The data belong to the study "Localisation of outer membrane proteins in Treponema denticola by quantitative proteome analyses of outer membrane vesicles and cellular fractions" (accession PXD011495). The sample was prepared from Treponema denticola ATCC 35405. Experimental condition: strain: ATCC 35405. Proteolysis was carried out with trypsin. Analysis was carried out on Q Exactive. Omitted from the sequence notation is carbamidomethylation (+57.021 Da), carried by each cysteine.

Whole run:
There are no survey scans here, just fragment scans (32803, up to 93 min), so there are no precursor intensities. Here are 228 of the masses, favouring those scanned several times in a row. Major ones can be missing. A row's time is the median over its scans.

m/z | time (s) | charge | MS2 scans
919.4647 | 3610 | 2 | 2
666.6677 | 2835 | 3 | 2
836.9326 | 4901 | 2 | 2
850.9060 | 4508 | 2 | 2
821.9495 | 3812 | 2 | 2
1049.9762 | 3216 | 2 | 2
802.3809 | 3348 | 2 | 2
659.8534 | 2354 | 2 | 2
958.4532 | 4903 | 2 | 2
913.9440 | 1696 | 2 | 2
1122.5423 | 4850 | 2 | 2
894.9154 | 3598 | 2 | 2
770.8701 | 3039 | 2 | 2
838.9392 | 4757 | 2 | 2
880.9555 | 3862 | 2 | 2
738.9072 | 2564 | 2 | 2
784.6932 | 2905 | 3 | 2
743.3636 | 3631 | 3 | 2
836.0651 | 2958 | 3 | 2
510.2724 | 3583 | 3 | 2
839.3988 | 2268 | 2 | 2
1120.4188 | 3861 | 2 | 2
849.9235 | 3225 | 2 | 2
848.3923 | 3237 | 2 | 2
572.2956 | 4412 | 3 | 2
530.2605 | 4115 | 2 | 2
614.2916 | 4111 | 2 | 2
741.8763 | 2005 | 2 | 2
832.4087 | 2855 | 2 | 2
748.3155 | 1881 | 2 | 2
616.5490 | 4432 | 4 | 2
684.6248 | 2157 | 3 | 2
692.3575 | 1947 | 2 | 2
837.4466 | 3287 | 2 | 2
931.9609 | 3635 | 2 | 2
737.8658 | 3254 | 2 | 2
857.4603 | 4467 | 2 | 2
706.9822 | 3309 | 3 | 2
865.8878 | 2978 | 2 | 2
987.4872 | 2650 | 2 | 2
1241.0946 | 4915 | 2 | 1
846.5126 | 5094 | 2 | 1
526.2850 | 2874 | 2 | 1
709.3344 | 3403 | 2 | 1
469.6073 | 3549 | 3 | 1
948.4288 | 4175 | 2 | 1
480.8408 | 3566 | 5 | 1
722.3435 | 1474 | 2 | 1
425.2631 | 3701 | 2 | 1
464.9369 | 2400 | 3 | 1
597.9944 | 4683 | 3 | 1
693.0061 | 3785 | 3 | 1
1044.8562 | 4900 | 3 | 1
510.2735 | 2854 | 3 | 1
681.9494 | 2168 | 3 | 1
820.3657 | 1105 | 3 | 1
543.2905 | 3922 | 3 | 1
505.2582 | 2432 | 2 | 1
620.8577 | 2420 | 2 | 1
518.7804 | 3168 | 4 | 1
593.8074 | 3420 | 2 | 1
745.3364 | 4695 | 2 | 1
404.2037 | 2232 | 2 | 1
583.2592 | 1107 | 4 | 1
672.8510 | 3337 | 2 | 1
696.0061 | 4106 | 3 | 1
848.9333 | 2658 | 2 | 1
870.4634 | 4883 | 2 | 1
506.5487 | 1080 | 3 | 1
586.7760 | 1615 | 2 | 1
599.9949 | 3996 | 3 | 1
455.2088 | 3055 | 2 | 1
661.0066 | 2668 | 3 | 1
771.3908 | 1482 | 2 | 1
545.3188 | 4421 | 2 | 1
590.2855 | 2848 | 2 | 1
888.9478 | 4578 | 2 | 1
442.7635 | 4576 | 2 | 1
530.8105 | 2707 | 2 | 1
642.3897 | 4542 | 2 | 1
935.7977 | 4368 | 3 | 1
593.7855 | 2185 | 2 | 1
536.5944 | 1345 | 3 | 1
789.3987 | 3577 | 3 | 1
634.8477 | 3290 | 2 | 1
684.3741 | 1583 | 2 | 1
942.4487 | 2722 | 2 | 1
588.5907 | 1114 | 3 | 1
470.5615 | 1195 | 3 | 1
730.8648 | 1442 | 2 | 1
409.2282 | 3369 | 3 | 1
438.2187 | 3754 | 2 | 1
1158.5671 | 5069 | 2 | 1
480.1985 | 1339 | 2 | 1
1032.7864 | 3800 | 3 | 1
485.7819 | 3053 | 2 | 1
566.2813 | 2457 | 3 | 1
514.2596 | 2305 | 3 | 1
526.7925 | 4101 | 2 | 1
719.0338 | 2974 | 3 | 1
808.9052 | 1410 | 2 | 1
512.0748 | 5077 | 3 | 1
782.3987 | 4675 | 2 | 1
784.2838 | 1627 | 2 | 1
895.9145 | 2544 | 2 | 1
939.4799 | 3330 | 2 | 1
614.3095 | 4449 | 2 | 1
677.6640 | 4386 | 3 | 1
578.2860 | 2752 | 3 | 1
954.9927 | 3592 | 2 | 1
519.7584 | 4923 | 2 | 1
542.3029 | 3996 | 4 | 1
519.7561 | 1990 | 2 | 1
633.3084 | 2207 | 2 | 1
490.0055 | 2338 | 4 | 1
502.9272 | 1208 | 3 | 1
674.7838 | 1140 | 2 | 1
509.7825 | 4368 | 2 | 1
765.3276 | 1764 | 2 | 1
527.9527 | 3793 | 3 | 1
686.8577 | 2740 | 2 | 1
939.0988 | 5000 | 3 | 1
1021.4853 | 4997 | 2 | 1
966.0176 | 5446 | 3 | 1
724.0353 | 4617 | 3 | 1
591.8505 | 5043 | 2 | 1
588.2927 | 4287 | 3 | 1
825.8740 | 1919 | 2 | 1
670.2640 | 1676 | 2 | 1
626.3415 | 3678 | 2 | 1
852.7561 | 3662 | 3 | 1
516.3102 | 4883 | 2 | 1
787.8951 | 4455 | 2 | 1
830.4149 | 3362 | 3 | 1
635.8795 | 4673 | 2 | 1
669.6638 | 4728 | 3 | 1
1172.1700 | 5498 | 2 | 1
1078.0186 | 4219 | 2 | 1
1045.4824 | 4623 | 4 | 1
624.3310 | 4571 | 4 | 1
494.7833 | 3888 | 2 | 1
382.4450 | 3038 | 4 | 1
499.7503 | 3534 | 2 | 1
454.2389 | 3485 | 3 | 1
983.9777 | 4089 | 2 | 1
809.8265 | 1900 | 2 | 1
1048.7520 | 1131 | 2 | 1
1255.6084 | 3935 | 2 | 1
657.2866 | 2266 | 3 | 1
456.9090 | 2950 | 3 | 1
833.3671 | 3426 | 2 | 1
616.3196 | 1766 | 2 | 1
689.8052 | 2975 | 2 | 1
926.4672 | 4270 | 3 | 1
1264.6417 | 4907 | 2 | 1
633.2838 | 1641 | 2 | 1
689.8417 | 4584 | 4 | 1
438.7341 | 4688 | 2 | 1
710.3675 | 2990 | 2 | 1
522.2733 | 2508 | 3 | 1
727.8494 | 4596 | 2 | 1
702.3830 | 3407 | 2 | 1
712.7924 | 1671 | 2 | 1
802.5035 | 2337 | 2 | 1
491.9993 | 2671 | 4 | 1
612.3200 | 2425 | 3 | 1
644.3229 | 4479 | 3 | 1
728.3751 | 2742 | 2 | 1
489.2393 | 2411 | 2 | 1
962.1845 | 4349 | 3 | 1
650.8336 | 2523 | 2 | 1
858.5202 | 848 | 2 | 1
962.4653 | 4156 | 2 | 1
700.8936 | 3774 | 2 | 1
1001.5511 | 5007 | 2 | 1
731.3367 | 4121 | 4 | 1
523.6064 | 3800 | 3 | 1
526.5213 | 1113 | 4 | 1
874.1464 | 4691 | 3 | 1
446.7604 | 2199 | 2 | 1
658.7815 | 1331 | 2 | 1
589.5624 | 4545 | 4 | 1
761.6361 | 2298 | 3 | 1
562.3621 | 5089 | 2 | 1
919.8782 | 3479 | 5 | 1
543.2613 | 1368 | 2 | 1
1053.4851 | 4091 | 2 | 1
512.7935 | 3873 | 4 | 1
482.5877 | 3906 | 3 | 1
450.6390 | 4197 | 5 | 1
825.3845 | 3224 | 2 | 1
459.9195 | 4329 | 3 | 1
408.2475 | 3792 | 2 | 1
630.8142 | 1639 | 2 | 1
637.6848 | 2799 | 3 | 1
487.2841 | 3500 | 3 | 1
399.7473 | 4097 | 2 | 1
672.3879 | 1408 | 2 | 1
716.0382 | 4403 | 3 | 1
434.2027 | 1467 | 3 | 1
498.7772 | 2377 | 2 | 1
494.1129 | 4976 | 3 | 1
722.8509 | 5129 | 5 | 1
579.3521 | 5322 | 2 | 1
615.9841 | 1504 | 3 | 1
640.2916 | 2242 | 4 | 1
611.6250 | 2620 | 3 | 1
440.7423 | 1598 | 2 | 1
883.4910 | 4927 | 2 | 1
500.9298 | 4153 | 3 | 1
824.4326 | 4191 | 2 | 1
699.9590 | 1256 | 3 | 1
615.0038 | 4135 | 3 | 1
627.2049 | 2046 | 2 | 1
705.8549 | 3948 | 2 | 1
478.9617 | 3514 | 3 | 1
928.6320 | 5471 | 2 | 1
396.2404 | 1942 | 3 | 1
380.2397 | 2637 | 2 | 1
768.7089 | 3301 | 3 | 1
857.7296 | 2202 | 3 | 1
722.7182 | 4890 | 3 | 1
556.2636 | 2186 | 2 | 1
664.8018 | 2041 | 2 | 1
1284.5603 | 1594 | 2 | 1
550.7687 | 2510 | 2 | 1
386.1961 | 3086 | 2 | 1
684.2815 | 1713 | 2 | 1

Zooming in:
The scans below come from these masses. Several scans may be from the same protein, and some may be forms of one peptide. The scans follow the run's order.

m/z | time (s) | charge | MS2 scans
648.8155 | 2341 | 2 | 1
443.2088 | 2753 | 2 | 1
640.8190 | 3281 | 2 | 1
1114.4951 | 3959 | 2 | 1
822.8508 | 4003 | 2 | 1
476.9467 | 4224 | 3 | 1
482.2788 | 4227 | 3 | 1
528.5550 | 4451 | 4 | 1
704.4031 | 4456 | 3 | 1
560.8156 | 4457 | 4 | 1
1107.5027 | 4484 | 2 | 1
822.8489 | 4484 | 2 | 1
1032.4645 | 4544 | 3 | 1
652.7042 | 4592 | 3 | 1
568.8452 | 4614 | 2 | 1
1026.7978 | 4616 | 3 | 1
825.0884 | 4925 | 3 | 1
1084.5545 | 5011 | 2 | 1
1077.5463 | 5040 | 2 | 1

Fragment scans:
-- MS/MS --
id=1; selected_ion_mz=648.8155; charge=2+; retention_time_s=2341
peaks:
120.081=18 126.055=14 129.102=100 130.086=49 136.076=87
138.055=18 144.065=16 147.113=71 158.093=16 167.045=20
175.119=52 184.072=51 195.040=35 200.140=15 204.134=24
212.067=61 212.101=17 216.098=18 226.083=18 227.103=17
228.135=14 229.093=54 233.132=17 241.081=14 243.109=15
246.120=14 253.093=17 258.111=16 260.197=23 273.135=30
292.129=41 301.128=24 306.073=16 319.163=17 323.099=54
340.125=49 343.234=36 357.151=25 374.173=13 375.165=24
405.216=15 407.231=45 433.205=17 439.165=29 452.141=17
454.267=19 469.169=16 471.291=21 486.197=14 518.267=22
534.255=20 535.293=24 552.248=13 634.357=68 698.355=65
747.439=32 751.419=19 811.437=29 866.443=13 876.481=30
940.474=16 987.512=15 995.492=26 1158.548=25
Sequence: NNQEIYQM(+15.99)IK (confident, 99%)
Protein: Tryptophanase (tnaA, Q73R41)
Matched peaks: y1+ (147.11) | y2+ (260.20) | y3+ (407.23) | y4+ (535.29) | y5+ (698.36) | y6+ (811.44) | y7+ (940.47) | b2+ (229.09) | b3+ (357.15) | b4+ (486.20) | y1-H2O+ (129.10) | y1-NH3+ (130.09) | y3-CH4SO+ (343.23) | y4-CH4SO+ (471.29) | y4-NH3+ (518.27) | y5-CH4SO+ (634.36) | y6-CH4SO+ (747.44) | y7-CH4SO+ (876.48) | b2-NH3+ (212.07) | b3-NH3+ (340.13) | b4-NH3+ (469.17) | internal IYQ (405.22) | internal YQM(+15.99) (439.17) | internal QEIY (534.26) | internal IYQM(+15.99) (552.25) | imm Y (136.08)

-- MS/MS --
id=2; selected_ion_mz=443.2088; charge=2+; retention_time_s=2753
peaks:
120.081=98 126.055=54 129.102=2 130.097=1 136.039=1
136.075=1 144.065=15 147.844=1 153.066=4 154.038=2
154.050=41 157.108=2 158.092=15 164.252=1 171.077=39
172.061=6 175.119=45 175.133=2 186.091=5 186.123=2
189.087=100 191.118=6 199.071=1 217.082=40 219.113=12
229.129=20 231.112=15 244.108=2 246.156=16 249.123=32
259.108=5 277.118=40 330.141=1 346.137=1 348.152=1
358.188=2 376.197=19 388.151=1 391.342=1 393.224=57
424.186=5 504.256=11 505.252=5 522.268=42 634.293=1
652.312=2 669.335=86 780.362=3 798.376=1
Sequence: SEFEFAR (confident, 99%)
Protein: Tryptophanase (tnaA, Q73R41)
Matched peaks: y1+ (175.12) | y2+ (246.16) | y3+ (393.22) | y4+ (522.27) | y5+ (669.34) | y6+ (798.38) | b2+ (217.08) | y1-H2O+ (157.11) | y1-NH3+ (158.09) | y2-NH3+ (229.13) | y3-NH3+ (376.20) | y4-H2O+ (504.26) | y5-NH3+ (652.31) | y6-H2O+ (780.36) | b2-H2O+ (199.07) | b3-H2O+ (346.14) | a2+ (189.09) | internal FA-CO (191.12) | internal FA (219.11) | internal EF-CO (249.12) | internal EF-H2O (259.11) | internal EF (277.12) | internal EFA (348.15) | internal FEF (424.19) | imm F (120.08)

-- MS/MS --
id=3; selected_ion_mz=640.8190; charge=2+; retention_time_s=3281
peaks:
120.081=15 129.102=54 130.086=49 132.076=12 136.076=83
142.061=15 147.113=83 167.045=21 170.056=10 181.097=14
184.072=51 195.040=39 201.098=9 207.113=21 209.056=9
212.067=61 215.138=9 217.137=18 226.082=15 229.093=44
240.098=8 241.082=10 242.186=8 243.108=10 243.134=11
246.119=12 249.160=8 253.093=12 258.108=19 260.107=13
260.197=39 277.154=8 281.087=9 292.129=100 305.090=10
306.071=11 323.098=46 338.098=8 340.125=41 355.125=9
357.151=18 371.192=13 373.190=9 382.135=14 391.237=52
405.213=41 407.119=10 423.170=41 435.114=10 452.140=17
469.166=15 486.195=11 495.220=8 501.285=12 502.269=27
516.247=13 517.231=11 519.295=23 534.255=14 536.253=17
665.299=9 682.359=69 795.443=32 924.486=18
Compared with scan 1, this peptide measures about 15.99 Da lighter. Recurring here: that scan's b2+, b3+, b4+, y1+ and y2+. Moved by the same mass: scan 1's y3+ to 391.24, y4+ to 519.30, y5+ to 682.36, y6+ to 795.44, y7+ to 924.49.
Sequence: NNQEIYQMIK (confident, 99%)
Protein: Tryptophanase (tnaA, Q73R41)
Matched peaks: y1+ (147.11) | y2+ (260.20) | y3+ (391.24) | y4+ (519.30) | y5+ (682.36) | y6+ (795.44) | y7+ (924.49) | b2+ (229.09) | b3+ (357.15) | b4+ (486.20) | y1-H2O+ (129.10) | y1-NH3+ (130.09) | y2-H2O+ (242.19) | y4-H2O+ (501.29) | y4-NH3+ (502.27) | b2-NH3+ (212.07) | b3-NH3+ (340.13) | b4-NH3+ (469.17) | a2+ (201.10) | internal EI-CO (215.14) | internal QE-H2O (240.10) | internal NQ (243.11) | internal EI (243.13) | internal IY-CO (249.16) | internal QE (258.11) | internal QM (260.11) | internal IY (277.15) | internal YQ (292.13) | internal QEI (371.19) | internal QMI (373.19) | internal IYQ (405.21) | internal YQM (423.17) | internal QEIY (534.26) | internal IYQM (536.25) | imm Y (136.08)

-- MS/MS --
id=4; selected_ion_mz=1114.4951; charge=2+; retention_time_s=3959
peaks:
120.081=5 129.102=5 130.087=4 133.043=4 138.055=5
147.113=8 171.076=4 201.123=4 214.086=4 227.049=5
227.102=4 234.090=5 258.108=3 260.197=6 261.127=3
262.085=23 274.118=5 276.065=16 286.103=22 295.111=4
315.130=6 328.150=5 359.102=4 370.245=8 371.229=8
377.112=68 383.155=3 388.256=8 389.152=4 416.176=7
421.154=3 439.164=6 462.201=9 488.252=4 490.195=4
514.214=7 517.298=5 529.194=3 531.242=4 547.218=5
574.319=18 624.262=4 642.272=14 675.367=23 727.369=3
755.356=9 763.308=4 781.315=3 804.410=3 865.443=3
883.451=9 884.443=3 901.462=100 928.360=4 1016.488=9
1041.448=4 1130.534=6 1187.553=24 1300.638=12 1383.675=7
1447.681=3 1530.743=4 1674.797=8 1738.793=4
Sequence: TCDIGSFM(+15.99)LGNDPETGEQIK (confident, 99%)
Protein: Tryptophanase (tnaA, Q73R41)
Matched peaks: y1+ (147.11) | y2+ (260.20) | y3+ (388.26) | y4+ (517.30) | y5+ (574.32) | y6+ (675.37) | y7+ (804.41) | y8+ (901.46) | y9+ (1016.49) | y10+ (1130.53) | y11+ (1187.55) | y12+ (1300.64) | y13+ (1447.68) | y16+ (1738.79) | b2+ (262.09) | b3+ (377.11) | b4+ (490.20) | b5+ (547.22) | b7+ (781.32) | b8+ (928.36) | y1-H2O+ (129.10) | y1-NH3+ (130.09) | y3-H2O+ (370.25) | y3-NH3+ (371.23) | y8-H2O+ (883.45) | y8-NH3+ (884.44) | y13-CH4SO+ (1383.68) | y14-CH4SO+ (1530.74) | y16-CH4SO+ (1674.80) | b3-H2O+ (359.10) | b7-H2O+ (763.31) | a2+ (234.09) | a4+ (462.20) | internal PE (227.10) | internal EQ (258.11) | internal M(+15.99)L (261.13) | internal CD (276.07) | internal FM(+15.99) (295.11) | internal GEQ (315.13) | internal PET (328.15) | internal CDI (389.15) | internal TGEQ (416.18) | internal GSFM(+15.99) (439.16) | internal PETGE (514.21) | internal PETGEQ (642.27) | imm F (120.08) | imm C(cam) (133.04)

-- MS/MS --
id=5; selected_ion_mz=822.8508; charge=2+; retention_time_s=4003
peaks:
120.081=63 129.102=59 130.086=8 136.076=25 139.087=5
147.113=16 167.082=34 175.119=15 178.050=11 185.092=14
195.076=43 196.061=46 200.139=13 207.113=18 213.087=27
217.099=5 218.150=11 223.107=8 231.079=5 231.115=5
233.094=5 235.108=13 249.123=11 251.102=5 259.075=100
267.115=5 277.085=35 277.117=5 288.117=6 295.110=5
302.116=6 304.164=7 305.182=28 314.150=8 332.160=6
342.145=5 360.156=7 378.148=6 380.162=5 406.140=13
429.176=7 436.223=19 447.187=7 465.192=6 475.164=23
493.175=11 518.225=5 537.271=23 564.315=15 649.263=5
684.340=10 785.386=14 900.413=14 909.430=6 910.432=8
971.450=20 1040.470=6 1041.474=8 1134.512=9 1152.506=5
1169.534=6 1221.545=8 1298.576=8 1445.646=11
Sequence: EM(+15.99)FSYADTFTMSAK (confident, 99%)
Protein: Tryptophanase (tnaA, Q73R41)
Matched peaks: y1+ (147.11) | y2+ (218.15) | y3+ (305.18) | y4+ (436.22) | y5+ (537.27) | y6+ (684.34) | y7+ (785.39) | y8+ (900.41) | y9+ (971.45) | y10+ (1134.51) | y11+ (1221.55) | b2+ (277.09) | y1-H2O+ (129.10) | y1-NH3+ (130.09) | y2-H2O+ (200.14) | b2-CH4SO+ (213.09) | b2-H2O+ (259.08) | b3-CH4SO+ (360.16) | b3-H2O+ (406.14) | b4-CH4SO+ (447.19) | b4-H2O+ (493.18) | internal FS-CO (207.11) | internal FS-H2O (217.10) | internal SY-CO (223.11) | internal TF-H2O (231.12) | internal TM (233.09) | internal FS (235.11) | internal TF (249.12) | internal SY (251.10) | internal M(+15.99)F-CO (267.12) | internal ADT (288.12) | internal M(+15.99)F (295.11) | internal FTM (380.16) | imm F (120.08) | imm Y (136.08)

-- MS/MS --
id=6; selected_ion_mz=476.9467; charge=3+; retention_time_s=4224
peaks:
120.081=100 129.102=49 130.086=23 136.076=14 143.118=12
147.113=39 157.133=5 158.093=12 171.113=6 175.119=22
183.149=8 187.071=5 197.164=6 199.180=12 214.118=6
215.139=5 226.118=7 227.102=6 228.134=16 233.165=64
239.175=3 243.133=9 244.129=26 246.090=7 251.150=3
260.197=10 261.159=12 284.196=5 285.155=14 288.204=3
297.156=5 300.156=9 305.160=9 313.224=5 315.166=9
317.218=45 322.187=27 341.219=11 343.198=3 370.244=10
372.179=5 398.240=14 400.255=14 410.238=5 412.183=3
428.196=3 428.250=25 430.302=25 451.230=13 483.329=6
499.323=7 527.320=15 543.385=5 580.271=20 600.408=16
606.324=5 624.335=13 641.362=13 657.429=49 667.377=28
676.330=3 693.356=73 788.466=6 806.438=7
Sequence: KDAIVNMGGLIGIK (confident, 99%)
Protein: Tryptophanase (tnaA, Q73R41)
Matched peaks: y1+ (147.11) | y2+ (260.20) | y3+ (317.22) | y4+ (430.30) | y5+ (543.39) | y6+ (600.41) | y7+ (657.43) | y8+ (788.47) | b2+ (244.13) | b3+ (315.17) | b4+ (428.25) | b5+ (527.32) | b6+ (641.36) | y1-H2O+ (129.10) | y1-NH3+ (130.09) | b2-H2O+ (226.12) | b2-NH3+ (227.10) | b3-H2O+ (297.16) | b4-H2O+ (410.24) | b6-NH3+ (624.34) | a4+ (400.26) | a5+ (499.32) | internal GGL (228.13) | internal MGG (246.09) | internal AIV (284.20) | internal DAI (300.16) | internal GGLI (341.22) | internal AIVN (398.24)

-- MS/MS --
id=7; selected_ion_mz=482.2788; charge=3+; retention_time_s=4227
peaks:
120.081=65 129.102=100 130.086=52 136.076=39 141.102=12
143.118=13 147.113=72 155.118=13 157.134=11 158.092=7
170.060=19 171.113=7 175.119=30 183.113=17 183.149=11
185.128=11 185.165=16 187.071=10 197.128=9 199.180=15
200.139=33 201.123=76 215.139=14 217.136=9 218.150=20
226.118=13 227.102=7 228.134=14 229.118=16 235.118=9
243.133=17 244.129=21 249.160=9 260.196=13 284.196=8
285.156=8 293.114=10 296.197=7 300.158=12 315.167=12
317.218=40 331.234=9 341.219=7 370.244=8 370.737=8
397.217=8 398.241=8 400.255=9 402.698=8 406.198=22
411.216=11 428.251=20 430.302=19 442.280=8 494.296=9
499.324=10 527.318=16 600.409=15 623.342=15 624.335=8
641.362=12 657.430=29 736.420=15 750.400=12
Against scan 6, the neutral mass is about 16.00 Da heavier. The peaks in common include scan 6's b5+, b6+, y1+, y2+, y3+, y4+, y6+ and y7+.
Sequence: KDAIVNM(+15.99)GGLIGIK (confident, 99%)
Protein: Tryptophanase (tnaA, Q73R41)
Matched peaks: y1+ (147.11) | y2+ (260.20) | y3+ (317.22) | y4+ (430.30) | y6+ (600.41) | y7+ (657.43) | b2+ (244.13) | b3+ (315.17) | b4+ (428.25) | b5+ (527.32) | b6+ (641.36) | y1-H2O+ (129.10) | y1-NH3+ (130.09) | b2-H2O+ (226.12) | b2-NH3+ (227.10) | b6-NH3+ (624.34) | a4+ (400.26) | a5+ (499.32) | internal GGL (228.13) | internal AIV (284.20) | internal DAI (300.16) | internal GGLI (341.22) | internal AIVN (398.24)
Apparently also in the isolation window: DLIEYIAK [z=2] - y2+ (218.15) | b2+ (229.12) | y3+ (331.23) | y4+ (494.30) | y5+ (623.34) | y6+ (736.42)

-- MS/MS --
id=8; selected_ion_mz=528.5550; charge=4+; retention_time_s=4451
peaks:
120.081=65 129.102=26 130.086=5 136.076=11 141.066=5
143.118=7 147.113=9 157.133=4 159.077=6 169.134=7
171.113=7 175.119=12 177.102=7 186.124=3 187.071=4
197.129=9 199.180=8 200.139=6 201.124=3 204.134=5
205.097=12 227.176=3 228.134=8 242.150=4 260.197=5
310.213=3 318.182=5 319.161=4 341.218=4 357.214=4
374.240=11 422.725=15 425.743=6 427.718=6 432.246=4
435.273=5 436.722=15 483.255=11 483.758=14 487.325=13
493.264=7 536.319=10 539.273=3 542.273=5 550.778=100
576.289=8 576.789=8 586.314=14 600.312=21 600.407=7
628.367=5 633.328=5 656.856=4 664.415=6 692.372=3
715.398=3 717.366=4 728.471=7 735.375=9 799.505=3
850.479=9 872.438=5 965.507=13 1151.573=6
Sequence: RVYTQSHLDVIAGALINIK (confident, 99%)
Protein: Tryptophanase (tnaA, Q73R41)
Matched peaks: y1+ (147.11) | y2+ (260.20) | y3+ (374.24) | y4+ (487.33) | y5+ (600.41) | y7+ (728.47) | y8+ (799.51) | b6+ (735.38) | b7+ (872.44) | b7++ (436.72) | b8++ (493.26) | b9++ (550.78) | b10++ (600.31) | b11++ (656.86) | b12++ (692.37) | y1-H2O+ (129.10) | y1-NH3+ (130.09) | y3-NH3+ (357.21) | b2-NH3++ (120.08) | b6-H2O+ (717.37) | b7-H2O++ (427.72) | internal LI-CO (199.18) | internal IN-CO (200.14) | internal LI (227.18) | internal IN (228.13) | internal IAG (242.15) | internal LIN (341.22) | imm Y (136.08)

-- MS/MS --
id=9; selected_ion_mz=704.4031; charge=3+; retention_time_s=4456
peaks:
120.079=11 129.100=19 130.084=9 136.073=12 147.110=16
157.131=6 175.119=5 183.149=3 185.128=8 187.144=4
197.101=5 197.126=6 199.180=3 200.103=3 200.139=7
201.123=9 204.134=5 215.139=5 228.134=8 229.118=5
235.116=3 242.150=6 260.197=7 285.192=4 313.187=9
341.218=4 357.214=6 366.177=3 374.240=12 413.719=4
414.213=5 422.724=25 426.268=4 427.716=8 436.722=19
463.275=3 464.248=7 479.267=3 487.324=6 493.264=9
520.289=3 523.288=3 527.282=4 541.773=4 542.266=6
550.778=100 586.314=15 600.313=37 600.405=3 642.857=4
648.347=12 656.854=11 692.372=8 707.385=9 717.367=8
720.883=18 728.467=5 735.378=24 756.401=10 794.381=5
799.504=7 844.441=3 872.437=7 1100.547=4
The same neutral mass as scan 8, at another charge and at about the same time. The peaks in common include that scan's b12++, y1+, y2+, y3+, y4+, y5+, y7+ and y8+.
Sequence: RVYTQSHLDVIAGALINIK (confident, 99%)
Protein: Tryptophanase (tnaA, Q73R41)
Matched peaks: y1+ (147.11) | y2+ (260.20) | y3+ (374.24) | y4+ (487.32) | y5+ (600.41) | y7+ (728.47) | y8+ (799.50) | b4+ (520.29) | b5+ (648.35) | b6+ (735.38) | b7+ (872.44) | b7++ (436.72) | b8++ (493.26) | b9+ (1100.55) | b9++ (550.78) | b10++ (600.31) | b11++ (656.85) | b12++ (692.37) | b13++ (720.88) | b14++ (756.40) | y1-NH3+ (130.08) | y3-NH3+ (357.21) | b2-NH3++ (120.08) | b6-H2O+ (717.37) | b7-H2O++ (427.72) | b9-H2O++ (541.77) | b9-NH3++ (542.27) | a6+ (707.39) | a7+ (844.44) | internal IA (185.13) | internal AGA (200.10) | internal IN-CO (200.14) | internal LD-CO (201.12) | internal IN (228.13) | internal LD (229.12) | internal IAG (242.15) | internal IAGA (313.19) | internal LIN (341.22) | internal HLD (366.18) | imm Y (136.07)

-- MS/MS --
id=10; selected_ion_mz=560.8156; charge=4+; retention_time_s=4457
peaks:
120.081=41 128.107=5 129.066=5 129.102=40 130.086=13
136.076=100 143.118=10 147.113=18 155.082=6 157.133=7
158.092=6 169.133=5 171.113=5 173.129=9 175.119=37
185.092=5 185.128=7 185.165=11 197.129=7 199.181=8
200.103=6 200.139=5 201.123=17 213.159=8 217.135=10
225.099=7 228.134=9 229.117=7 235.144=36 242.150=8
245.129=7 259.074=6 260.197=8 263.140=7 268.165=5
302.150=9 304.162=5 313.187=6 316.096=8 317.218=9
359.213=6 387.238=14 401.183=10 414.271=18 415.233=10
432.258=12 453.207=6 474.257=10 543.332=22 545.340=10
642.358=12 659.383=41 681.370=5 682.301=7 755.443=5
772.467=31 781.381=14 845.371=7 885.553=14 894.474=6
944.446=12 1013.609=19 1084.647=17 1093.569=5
Sequence: VYTQSHLDVIAGALINIKER (confident, 99%)
Protein: Tryptophanase (tnaA, Q73R41)
Matched peaks: y1+ (175.12) | y2+ (304.16) | y3+ (432.26) | y4+ (545.34) | y5+ (659.38) | y6+ (772.47) | y7+ (885.55) | y9+ (1013.61) | y10+ (1084.65) | b2+ (263.14) | b8+ (944.45) | y1-NH3+ (158.09) | y3-NH3+ (415.23) | y5-NH3+ (642.36) | y6-NH3+ (755.44) | b2-H2O+ (245.13) | a2+ (235.14) | internal AG (129.07) | internal IA-CO (157.13) | internal IA (185.13) | internal VI-CO (185.17) | internal AGA (200.10) | internal IN-CO (200.14) | internal LD-CO (201.12) | internal VI (213.16) | internal SH (225.10) | internal IN (228.13) | internal LD (229.12) | internal IAG (242.15) | internal IAGA (313.19) | internal SHLD (453.21) | imm Y (136.08)

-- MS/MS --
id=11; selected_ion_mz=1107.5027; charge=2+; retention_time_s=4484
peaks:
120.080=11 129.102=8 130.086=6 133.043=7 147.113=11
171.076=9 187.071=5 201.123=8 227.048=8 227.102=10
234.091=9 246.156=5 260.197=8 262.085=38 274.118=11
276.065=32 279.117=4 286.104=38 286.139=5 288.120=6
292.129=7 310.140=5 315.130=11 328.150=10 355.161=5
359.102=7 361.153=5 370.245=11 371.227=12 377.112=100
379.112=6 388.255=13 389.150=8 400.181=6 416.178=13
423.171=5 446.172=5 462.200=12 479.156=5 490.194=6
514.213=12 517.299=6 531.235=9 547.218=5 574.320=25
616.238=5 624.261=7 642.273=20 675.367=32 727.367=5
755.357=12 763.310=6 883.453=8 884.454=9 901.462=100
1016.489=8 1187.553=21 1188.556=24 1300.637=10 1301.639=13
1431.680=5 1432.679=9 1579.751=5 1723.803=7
Sequence: TCDIGSFMLGNDPETGEQIK via the M+2 peak (confident, 99%)
Protein: Tryptophanase (tnaA, Q73R41)
Matched peaks: y1+ (147.11) | y2+ (260.20) | y3+ (388.26) | y4+ (517.30) | y5+ (574.32) | y6+ (675.37) | y8+ (901.46) | y9+ (1016.49) | y11+ (1187.55) | y12+ (1300.64) | y13+ (1431.68) | b2+ (262.09) | b3+ (377.11) | b4+ (490.19) | b5+ (547.22) | y1-H2O+ (129.10) | y1-NH3+ (130.09) | y3-H2O+ (370.25) | y3-NH3+ (371.23) | y8-H2O+ (883.45) | b3-H2O+ (359.10) | b6-H2O+ (616.24) | b7-H2O+ (763.31) | a2+ (234.09) | a4+ (462.20) | internal GE (187.07) | internal PE (227.10) | internal GSF-H2O (274.12) | internal CD (276.07) | internal FM (279.12) | internal DIG (286.14) | internal ETG (288.12) | internal GSF (292.13) | internal PET-H2O (310.14) | internal GEQ (315.13) | internal PET (328.15) | internal CDI (389.15) | internal LGND (400.18) | internal TGEQ (416.18) | internal GSFM (423.17) | internal CDIG (446.17) | internal PETGE (514.21) | internal PETGEQ (642.27) | imm F (120.08) | imm C(cam) (133.04) | y8-H2O+ 13C (884.45) | y11+ 13C (1188.56) | y12+ 13C (1301.64) | y13+ 13C (1432.68)

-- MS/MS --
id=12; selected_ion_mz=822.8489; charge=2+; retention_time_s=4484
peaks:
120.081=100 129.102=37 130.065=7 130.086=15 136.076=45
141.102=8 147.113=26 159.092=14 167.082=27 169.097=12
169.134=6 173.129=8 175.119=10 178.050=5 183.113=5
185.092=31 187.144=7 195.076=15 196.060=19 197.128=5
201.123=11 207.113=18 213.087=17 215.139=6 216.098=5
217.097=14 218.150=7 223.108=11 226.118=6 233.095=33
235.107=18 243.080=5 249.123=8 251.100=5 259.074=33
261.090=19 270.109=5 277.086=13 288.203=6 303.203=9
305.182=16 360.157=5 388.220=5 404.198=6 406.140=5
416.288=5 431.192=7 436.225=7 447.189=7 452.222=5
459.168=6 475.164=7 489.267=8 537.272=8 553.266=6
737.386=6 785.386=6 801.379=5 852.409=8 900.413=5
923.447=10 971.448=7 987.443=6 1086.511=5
The same precursor as scan 5, but 8 min later. Shared peaks include that scan's y1+, y2+, y3+, y4+, y5+, y7+, y8+ and y9+.
Sequence: EM(+15.99)FSYADTFTMSAK (confident, 99%)
Protein: Tryptophanase (tnaA, Q73R41)
Matched peaks: y1+ (147.11) | y2+ (218.15) | y3+ (305.18) | y4+ (436.23) | y5+ (537.27) | y7+ (785.39) | y8+ (900.41) | y9+ (971.45) | b2+ (277.09) | y1-H2O+ (129.10) | y1-NH3+ (130.09) | y2-NH3+ (201.12) | b2-CH4SO+ (213.09) | b2-H2O+ (259.07) | b3-CH4SO+ (360.16) | b3-H2O+ (406.14) | b4-CH4SO+ (447.19) | imm F (120.08) | imm Y (136.08)

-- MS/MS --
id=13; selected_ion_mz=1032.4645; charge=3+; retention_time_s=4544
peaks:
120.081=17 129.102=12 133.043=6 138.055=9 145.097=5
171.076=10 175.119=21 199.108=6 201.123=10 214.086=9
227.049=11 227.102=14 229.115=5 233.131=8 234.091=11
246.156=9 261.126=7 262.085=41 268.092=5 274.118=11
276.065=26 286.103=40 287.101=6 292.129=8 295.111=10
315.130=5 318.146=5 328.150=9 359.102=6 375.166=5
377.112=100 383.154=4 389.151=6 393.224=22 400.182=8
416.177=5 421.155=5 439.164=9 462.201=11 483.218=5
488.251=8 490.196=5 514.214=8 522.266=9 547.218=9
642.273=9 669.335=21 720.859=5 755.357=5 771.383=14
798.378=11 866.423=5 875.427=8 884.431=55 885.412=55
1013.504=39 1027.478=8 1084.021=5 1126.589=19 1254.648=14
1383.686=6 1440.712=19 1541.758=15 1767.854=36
Sequence: TCDIGSFM(+15.99)LGNDPETGEQIKSEFEFAR via the M+1 peak (confident, 99%)
Protein: Tryptophanase (tnaA, Q73R41)
Matched peaks: y1+ (175.12) | y2+ (246.16) | y3+ (393.22) | y4+ (522.27) | y5+ (669.34) | y6+ (798.38) | y7+ (885.41) | y8+ (1013.50) | y9+ (1126.59) | y10+ (1254.65) | y11+ (1383.69) | y12+ (1440.71) | y12++ (720.86) | y13+ (1541.76) | y13++ (771.38) | y15+ (1767.85) | y15++ (884.43) | y18++ (1027.48) | y19++ (1084.02) | b2+ (262.09) | b3+ (377.11) | b4+ (490.20) | b5+ (547.22) | y15-H2O++ (875.43) | b3-H2O+ (359.10) | a2+ (234.09) | a4+ (462.20) | internal PE-CO (199.11) | internal PE (227.10) | internal M(+15.99)L-CO (233.13) | internal M(+15.99)L (261.13) | internal GSF-H2O (274.12) | internal CD (276.07) | internal GSF (292.13) | internal FM(+15.99) (295.11) | internal GEQ (315.13) | internal M(+15.99)LG (318.15) | internal PET (328.15) | internal CDI (389.15) | internal LGND (400.18) | internal TGEQ (416.18) | internal GSFM(+15.99) (439.16) | internal PETGE (514.21) | internal PETGEQ (642.27) | imm F (120.08) | imm C(cam) (133.04)

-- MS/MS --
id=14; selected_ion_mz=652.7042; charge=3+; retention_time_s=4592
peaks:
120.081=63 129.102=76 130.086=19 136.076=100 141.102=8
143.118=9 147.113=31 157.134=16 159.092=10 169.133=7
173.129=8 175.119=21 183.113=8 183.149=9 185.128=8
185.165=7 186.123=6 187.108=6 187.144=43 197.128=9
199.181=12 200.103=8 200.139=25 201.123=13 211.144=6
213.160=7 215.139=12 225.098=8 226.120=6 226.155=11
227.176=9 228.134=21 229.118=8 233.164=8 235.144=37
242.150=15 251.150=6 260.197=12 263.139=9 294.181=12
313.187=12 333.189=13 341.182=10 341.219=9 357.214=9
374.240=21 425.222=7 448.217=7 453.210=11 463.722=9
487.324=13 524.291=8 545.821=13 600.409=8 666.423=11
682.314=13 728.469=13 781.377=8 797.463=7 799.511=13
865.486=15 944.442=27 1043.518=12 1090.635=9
Sequence: VYTQSHLDVIAGALINIK via the M+1 peak (confident, 99%)
Protein: Tryptophanase (tnaA, Q73R41)
Matched peaks: y1+ (147.11) | y2+ (260.20) | y3+ (374.24) | y4+ (487.32) | y5+ (600.41) | y7+ (728.47) | y8+ (799.51) | b2+ (263.14) | b8+ (944.44) | b9+ (1043.52) | y1-H2O+ (129.10) | y1-NH3+ (130.09) | y3-NH3+ (357.21) | b8-H2O++ (463.72) | a2+ (235.14) | internal AGA (200.10) | internal IAG (242.15) | internal IAGA (313.19) | internal LIN (341.22) | internal SHLD (453.21) | imm Y (136.08)

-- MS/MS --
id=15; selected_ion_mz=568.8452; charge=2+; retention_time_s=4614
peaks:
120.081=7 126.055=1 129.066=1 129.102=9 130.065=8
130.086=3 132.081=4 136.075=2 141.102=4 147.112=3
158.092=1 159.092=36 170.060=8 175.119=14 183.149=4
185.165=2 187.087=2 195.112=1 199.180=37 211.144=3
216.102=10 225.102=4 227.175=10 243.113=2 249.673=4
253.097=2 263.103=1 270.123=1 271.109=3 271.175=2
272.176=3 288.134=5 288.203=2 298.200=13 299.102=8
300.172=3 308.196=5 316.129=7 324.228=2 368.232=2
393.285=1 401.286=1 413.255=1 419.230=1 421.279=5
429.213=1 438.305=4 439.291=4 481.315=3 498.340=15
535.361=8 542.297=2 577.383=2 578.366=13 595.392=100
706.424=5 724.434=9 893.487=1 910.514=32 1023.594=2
Sequence: IIWEPPILR (confident, 99%)
Protein: Tryptophanase (tnaA, Q73R41)
Matched peaks: y1+ (175.12) | y2+ (288.20) | y3+ (401.29) | y4+ (498.34) | y4++ (249.67) | y5+ (595.39) | y5++ (298.20) | y6+ (724.43) | y7+ (910.51) | y8+ (1023.59) | b2+ (227.18) | b3+ (413.26) | b4+ (542.30) | y1-NH3+ (158.09) | y2-NH3+ (271.18) | y4-NH3+ (481.32) | y5-NH3+ (578.37) | y6-H2O+ (706.42) | y7-NH3+ (893.49) | a2+ (199.18) | internal PI-CO (183.15) | internal PP (195.11) | internal PI (211.14) | internal IW-CO (272.18) | internal WE-CO (288.13) | internal IW (300.17) | internal PPI (308.20) | internal WE (316.13) | internal PIL (324.23) | internal PPIL (421.28) | internal IWE (429.21) | imm W (159.09)

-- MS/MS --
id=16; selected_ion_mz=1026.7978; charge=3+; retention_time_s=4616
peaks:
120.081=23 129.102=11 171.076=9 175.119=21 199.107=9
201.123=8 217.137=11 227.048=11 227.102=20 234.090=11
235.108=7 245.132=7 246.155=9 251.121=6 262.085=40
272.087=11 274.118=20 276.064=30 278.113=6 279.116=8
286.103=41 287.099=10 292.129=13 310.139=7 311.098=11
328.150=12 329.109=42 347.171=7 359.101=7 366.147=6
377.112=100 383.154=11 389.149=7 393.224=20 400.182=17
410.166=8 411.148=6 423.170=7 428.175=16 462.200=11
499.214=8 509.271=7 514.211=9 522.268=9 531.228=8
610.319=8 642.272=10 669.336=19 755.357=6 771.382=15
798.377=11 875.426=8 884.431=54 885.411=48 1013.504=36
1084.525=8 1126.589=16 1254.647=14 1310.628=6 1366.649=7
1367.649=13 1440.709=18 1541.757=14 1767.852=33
Relative to scan 2, the neutral mass is about 2192.97 Da heavier. The peaks in common include scan 2's y1+, y2+, y3+, y4+, y5+ and y6+.
Sequence: TCDIGSFMLGNDPETGEQIKSEFEFAR (confident, 99%)
Protein: Tryptophanase (tnaA, Q73R41)
Matched peaks: y1+ (175.12) | y2+ (246.16) | y3+ (393.22) | y4+ (522.27) | y5+ (669.34) | y6+ (798.38) | y7+ (885.41) | y8+ (1013.50) | y9+ (1126.59) | y10+ (1254.65) | y12+ (1440.71) | y13+ (1541.76) | y13++ (771.38) | y15+ (1767.85) | y15++ (884.43) | b2+ (262.09) | b3+ (377.11) | y15-H2O++ (875.43) | b3-H2O+ (359.10) | a2+ (234.09) | internal PE-CO (199.11) | internal ML-CO (217.14) | internal PE (227.10) | internal SF (235.11) | internal ML (245.13) | internal FM-CO (251.12) | internal GSF-H2O (274.12) | internal CD (276.06) | internal FM (279.12) | internal GND (287.10) | internal GSF (292.13) | internal PET-H2O (310.14) | internal PET (328.15) | internal SFM (366.15) | internal CDI (389.15) | internal LGND (400.18) | internal GSFM (423.17) | internal PETGE (514.21) | internal PETGEQ (642.27) | imm F (120.08)

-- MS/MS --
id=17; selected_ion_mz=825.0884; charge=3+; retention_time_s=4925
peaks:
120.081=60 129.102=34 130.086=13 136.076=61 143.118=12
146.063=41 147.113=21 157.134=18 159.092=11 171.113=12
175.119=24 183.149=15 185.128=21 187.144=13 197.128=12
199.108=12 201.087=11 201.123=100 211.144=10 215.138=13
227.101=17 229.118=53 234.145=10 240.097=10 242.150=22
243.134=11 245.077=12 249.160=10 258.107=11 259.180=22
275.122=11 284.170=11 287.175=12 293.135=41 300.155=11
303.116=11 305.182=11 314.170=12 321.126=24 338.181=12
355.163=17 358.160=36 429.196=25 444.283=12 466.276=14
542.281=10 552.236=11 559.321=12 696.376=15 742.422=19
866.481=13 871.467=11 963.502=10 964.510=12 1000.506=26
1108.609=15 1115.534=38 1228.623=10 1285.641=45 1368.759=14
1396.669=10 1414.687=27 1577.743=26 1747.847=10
Sequence: DLEALAIGLYEGIDEEYLKYR (confident, 99%)
Protein: Tryptophanase (tnaA, Q73R41)
Matched peaks: y1+ (175.12) | y2+ (338.18) | y3+ (466.28) | y5+ (742.42) | y6+ (871.47) | y7+ (1000.51) | y8+ (1115.53) | y9+ (1228.62) | y10+ (1285.64) | y11+ (1414.69) | y12+ (1577.74) | y14+ (1747.85) | b2+ (229.12) | b3+ (358.16) | b4+ (429.20) | b5+ (542.28) | y11-H2O+ (1396.67) | a2+ (201.12) | internal IG-CO (143.12) | internal AL-CO (157.13) | internal IG (171.11) | internal AL (185.13) | internal EA (201.09) | internal LE-CO (215.14) | internal AIG (242.15) | internal LE (243.13) | internal DE (245.08) | internal EGI (300.16) | internal LEA (314.17) | imm Y (136.08)

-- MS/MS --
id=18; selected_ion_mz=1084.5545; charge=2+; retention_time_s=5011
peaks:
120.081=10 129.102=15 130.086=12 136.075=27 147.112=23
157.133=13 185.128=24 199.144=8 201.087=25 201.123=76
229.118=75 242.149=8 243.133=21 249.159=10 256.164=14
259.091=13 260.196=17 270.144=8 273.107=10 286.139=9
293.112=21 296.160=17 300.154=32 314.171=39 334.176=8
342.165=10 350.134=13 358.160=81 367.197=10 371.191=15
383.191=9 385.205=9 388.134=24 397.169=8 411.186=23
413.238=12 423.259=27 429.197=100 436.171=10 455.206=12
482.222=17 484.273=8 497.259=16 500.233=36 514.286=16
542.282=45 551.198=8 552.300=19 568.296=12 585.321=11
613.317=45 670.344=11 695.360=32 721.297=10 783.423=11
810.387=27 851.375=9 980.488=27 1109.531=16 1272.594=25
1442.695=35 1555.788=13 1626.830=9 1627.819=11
Compared with scan 17, this peptide measures about 305.15 Da lighter. Recurring here: scan 17's b2+, b3+, b4+ and b5+. Shifted by that mass: that scan's y7+ to 695.36 (y5+ here), y8+ to 810.39 (y6+ here), y10+ to 980.49 (y8+ here), y11+ to 1109.53 (y9+ here), y12+ to 1272.59 (y10+ here).
Sequence: DLEALAIGLYEGIDE(+14.02)EYLK (probable, 85%)
Protein: Tryptophanase (tnaA, Q73R41)
Matched peaks: y1+ (147.11) | y2+ (260.20) | y3+ (423.26) | y4+ (552.30) | y5+ (695.36) | y6+ (810.39) | y8+ (980.49) | y9+ (1109.53) | y10+ (1272.59) | y12+ (1442.70) | y13+ (1555.79) | y14+ (1626.83) | b2+ (229.12) | b3+ (358.16) | b4+ (429.20) | b5+ (542.28) | b6+ (613.32) | b8+ (783.42) | y1-H2O+ (129.10) | y1-NH3+ (130.09) | b4-H2O+ (411.19) | a2+ (201.12) | a5+ (514.29) | a6+ (585.32) | internal AL-CO (157.13) | internal AL (185.13) | internal EA (201.09) | internal AIG (242.15) | internal LE (243.13) | internal ALA (256.16) | internal DE(+14.02) (259.09) | internal E(+14.02)E (273.11) | internal GID (286.14) | internal YE (293.11) | internal LEA-H2O (296.16) | internal EGI (300.15) | internal LEA (314.17) | internal GLY (334.18) | internal YEG (350.13) | internal EALA (385.21) | internal DE(+14.02)E (388.13) | internal E(+14.02)EY (436.17) | internal DE(+14.02)EY (551.20) | imm Y (136.08)

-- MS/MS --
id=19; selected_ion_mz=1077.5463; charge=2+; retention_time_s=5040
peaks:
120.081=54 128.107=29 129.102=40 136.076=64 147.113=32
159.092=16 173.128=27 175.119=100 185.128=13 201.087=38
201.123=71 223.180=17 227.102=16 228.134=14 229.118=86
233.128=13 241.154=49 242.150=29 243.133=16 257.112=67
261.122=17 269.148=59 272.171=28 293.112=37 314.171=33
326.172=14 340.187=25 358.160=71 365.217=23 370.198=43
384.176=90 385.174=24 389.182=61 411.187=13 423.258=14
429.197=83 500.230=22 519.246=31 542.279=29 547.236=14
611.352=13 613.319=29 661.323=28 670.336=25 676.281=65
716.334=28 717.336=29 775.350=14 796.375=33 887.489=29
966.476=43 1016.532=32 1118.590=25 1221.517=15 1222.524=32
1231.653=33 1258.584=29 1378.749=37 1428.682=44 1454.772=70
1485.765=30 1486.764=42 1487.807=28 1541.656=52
Relative to scan 18, the neutral mass is about 14.02 Da lighter. Shared peaks include that scan's b2+, b3+, b4+, b5+, b6+, y1+ and y3+. Shifted by that mass: scan 18's y6+ to 796.38, y8+ to 966.48, y10+ to 1258.58, y12+ to 1428.68.
Sequence: DLEALAIGLYEGIDEEYLK (confident, 99%)
Protein: Tryptophanase (tnaA, Q73R41)
Matched peaks: y1+ (147.11) | y3+ (423.26) | y6+ (796.38) | y8+ (966.48) | y10+ (1258.58) | y12+ (1428.68) | b2+ (229.12) | b3+ (358.16) | b4+ (429.20) | b5+ (542.28) | b6+ (613.32) | y1-H2O+ (129.10) | b4-H2O+ (411.19) | a2+ (201.12) | internal AIG (242.15) | internal LEA (314.17) | imm Y (136.08)

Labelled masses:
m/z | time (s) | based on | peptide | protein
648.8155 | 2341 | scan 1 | NNQEIYQM(+15.99)IK | tnaA
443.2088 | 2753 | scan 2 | SEFEFAR | tnaA
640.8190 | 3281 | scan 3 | NNQEIYQMIK | tnaA
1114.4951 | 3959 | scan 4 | TCDIGSFM(+15.99)LGNDPETGEQIK | tnaA
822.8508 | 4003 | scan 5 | EM(+15.99)FSYADTFTMSAK | tnaA
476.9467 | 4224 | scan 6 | KDAIVNMGGLIGIK | tnaA
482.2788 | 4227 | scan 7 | KDAIVNM(+15.99)GGLIGIK | tnaA
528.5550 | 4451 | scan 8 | RVYTQSHLDVIAGALINIK | tnaA
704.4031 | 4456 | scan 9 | RVYTQSHLDVIAGALINIK | tnaA
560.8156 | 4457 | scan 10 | VYTQSHLDVIAGALINIKER | tnaA
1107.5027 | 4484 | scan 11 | TCDIGSFMLGNDPETGEQIK via the M+2 peak | tnaA
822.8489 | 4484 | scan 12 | EM(+15.99)FSYADTFTMSAK | tnaA
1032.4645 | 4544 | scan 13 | TCDIGSFM(+15.99)LGNDPETGEQIKSEFEFAR via the M+1 peak | tnaA
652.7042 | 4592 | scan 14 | VYTQSHLDVIAGALINIK via the M+1 peak | tnaA
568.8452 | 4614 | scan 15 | IIWEPPILR | tnaA
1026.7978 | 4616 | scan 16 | TCDIGSFMLGNDPETGEQIKSEFEFAR | tnaA
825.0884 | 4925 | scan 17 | DLEALAIGLYEGIDEEYLKYR | tnaA
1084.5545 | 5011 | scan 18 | DLEALAIGLYEGIDE(+14.02)EYLK | tnaA
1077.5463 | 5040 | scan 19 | DLEALAIGLYEGIDEEYLK | tnaA

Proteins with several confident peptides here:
- Scans 1, 2, 3, 4, 5, 6, 7, 8, 9, 10, 11, 12, 13, 14, 15, 16, 17, 18 and 19: 12 peptides of Tryptophanase (tnaA, Q73R41). These scans cover residues 244-281, 300-320, 380-406, 412-432 and 441-449 of its 459 residues.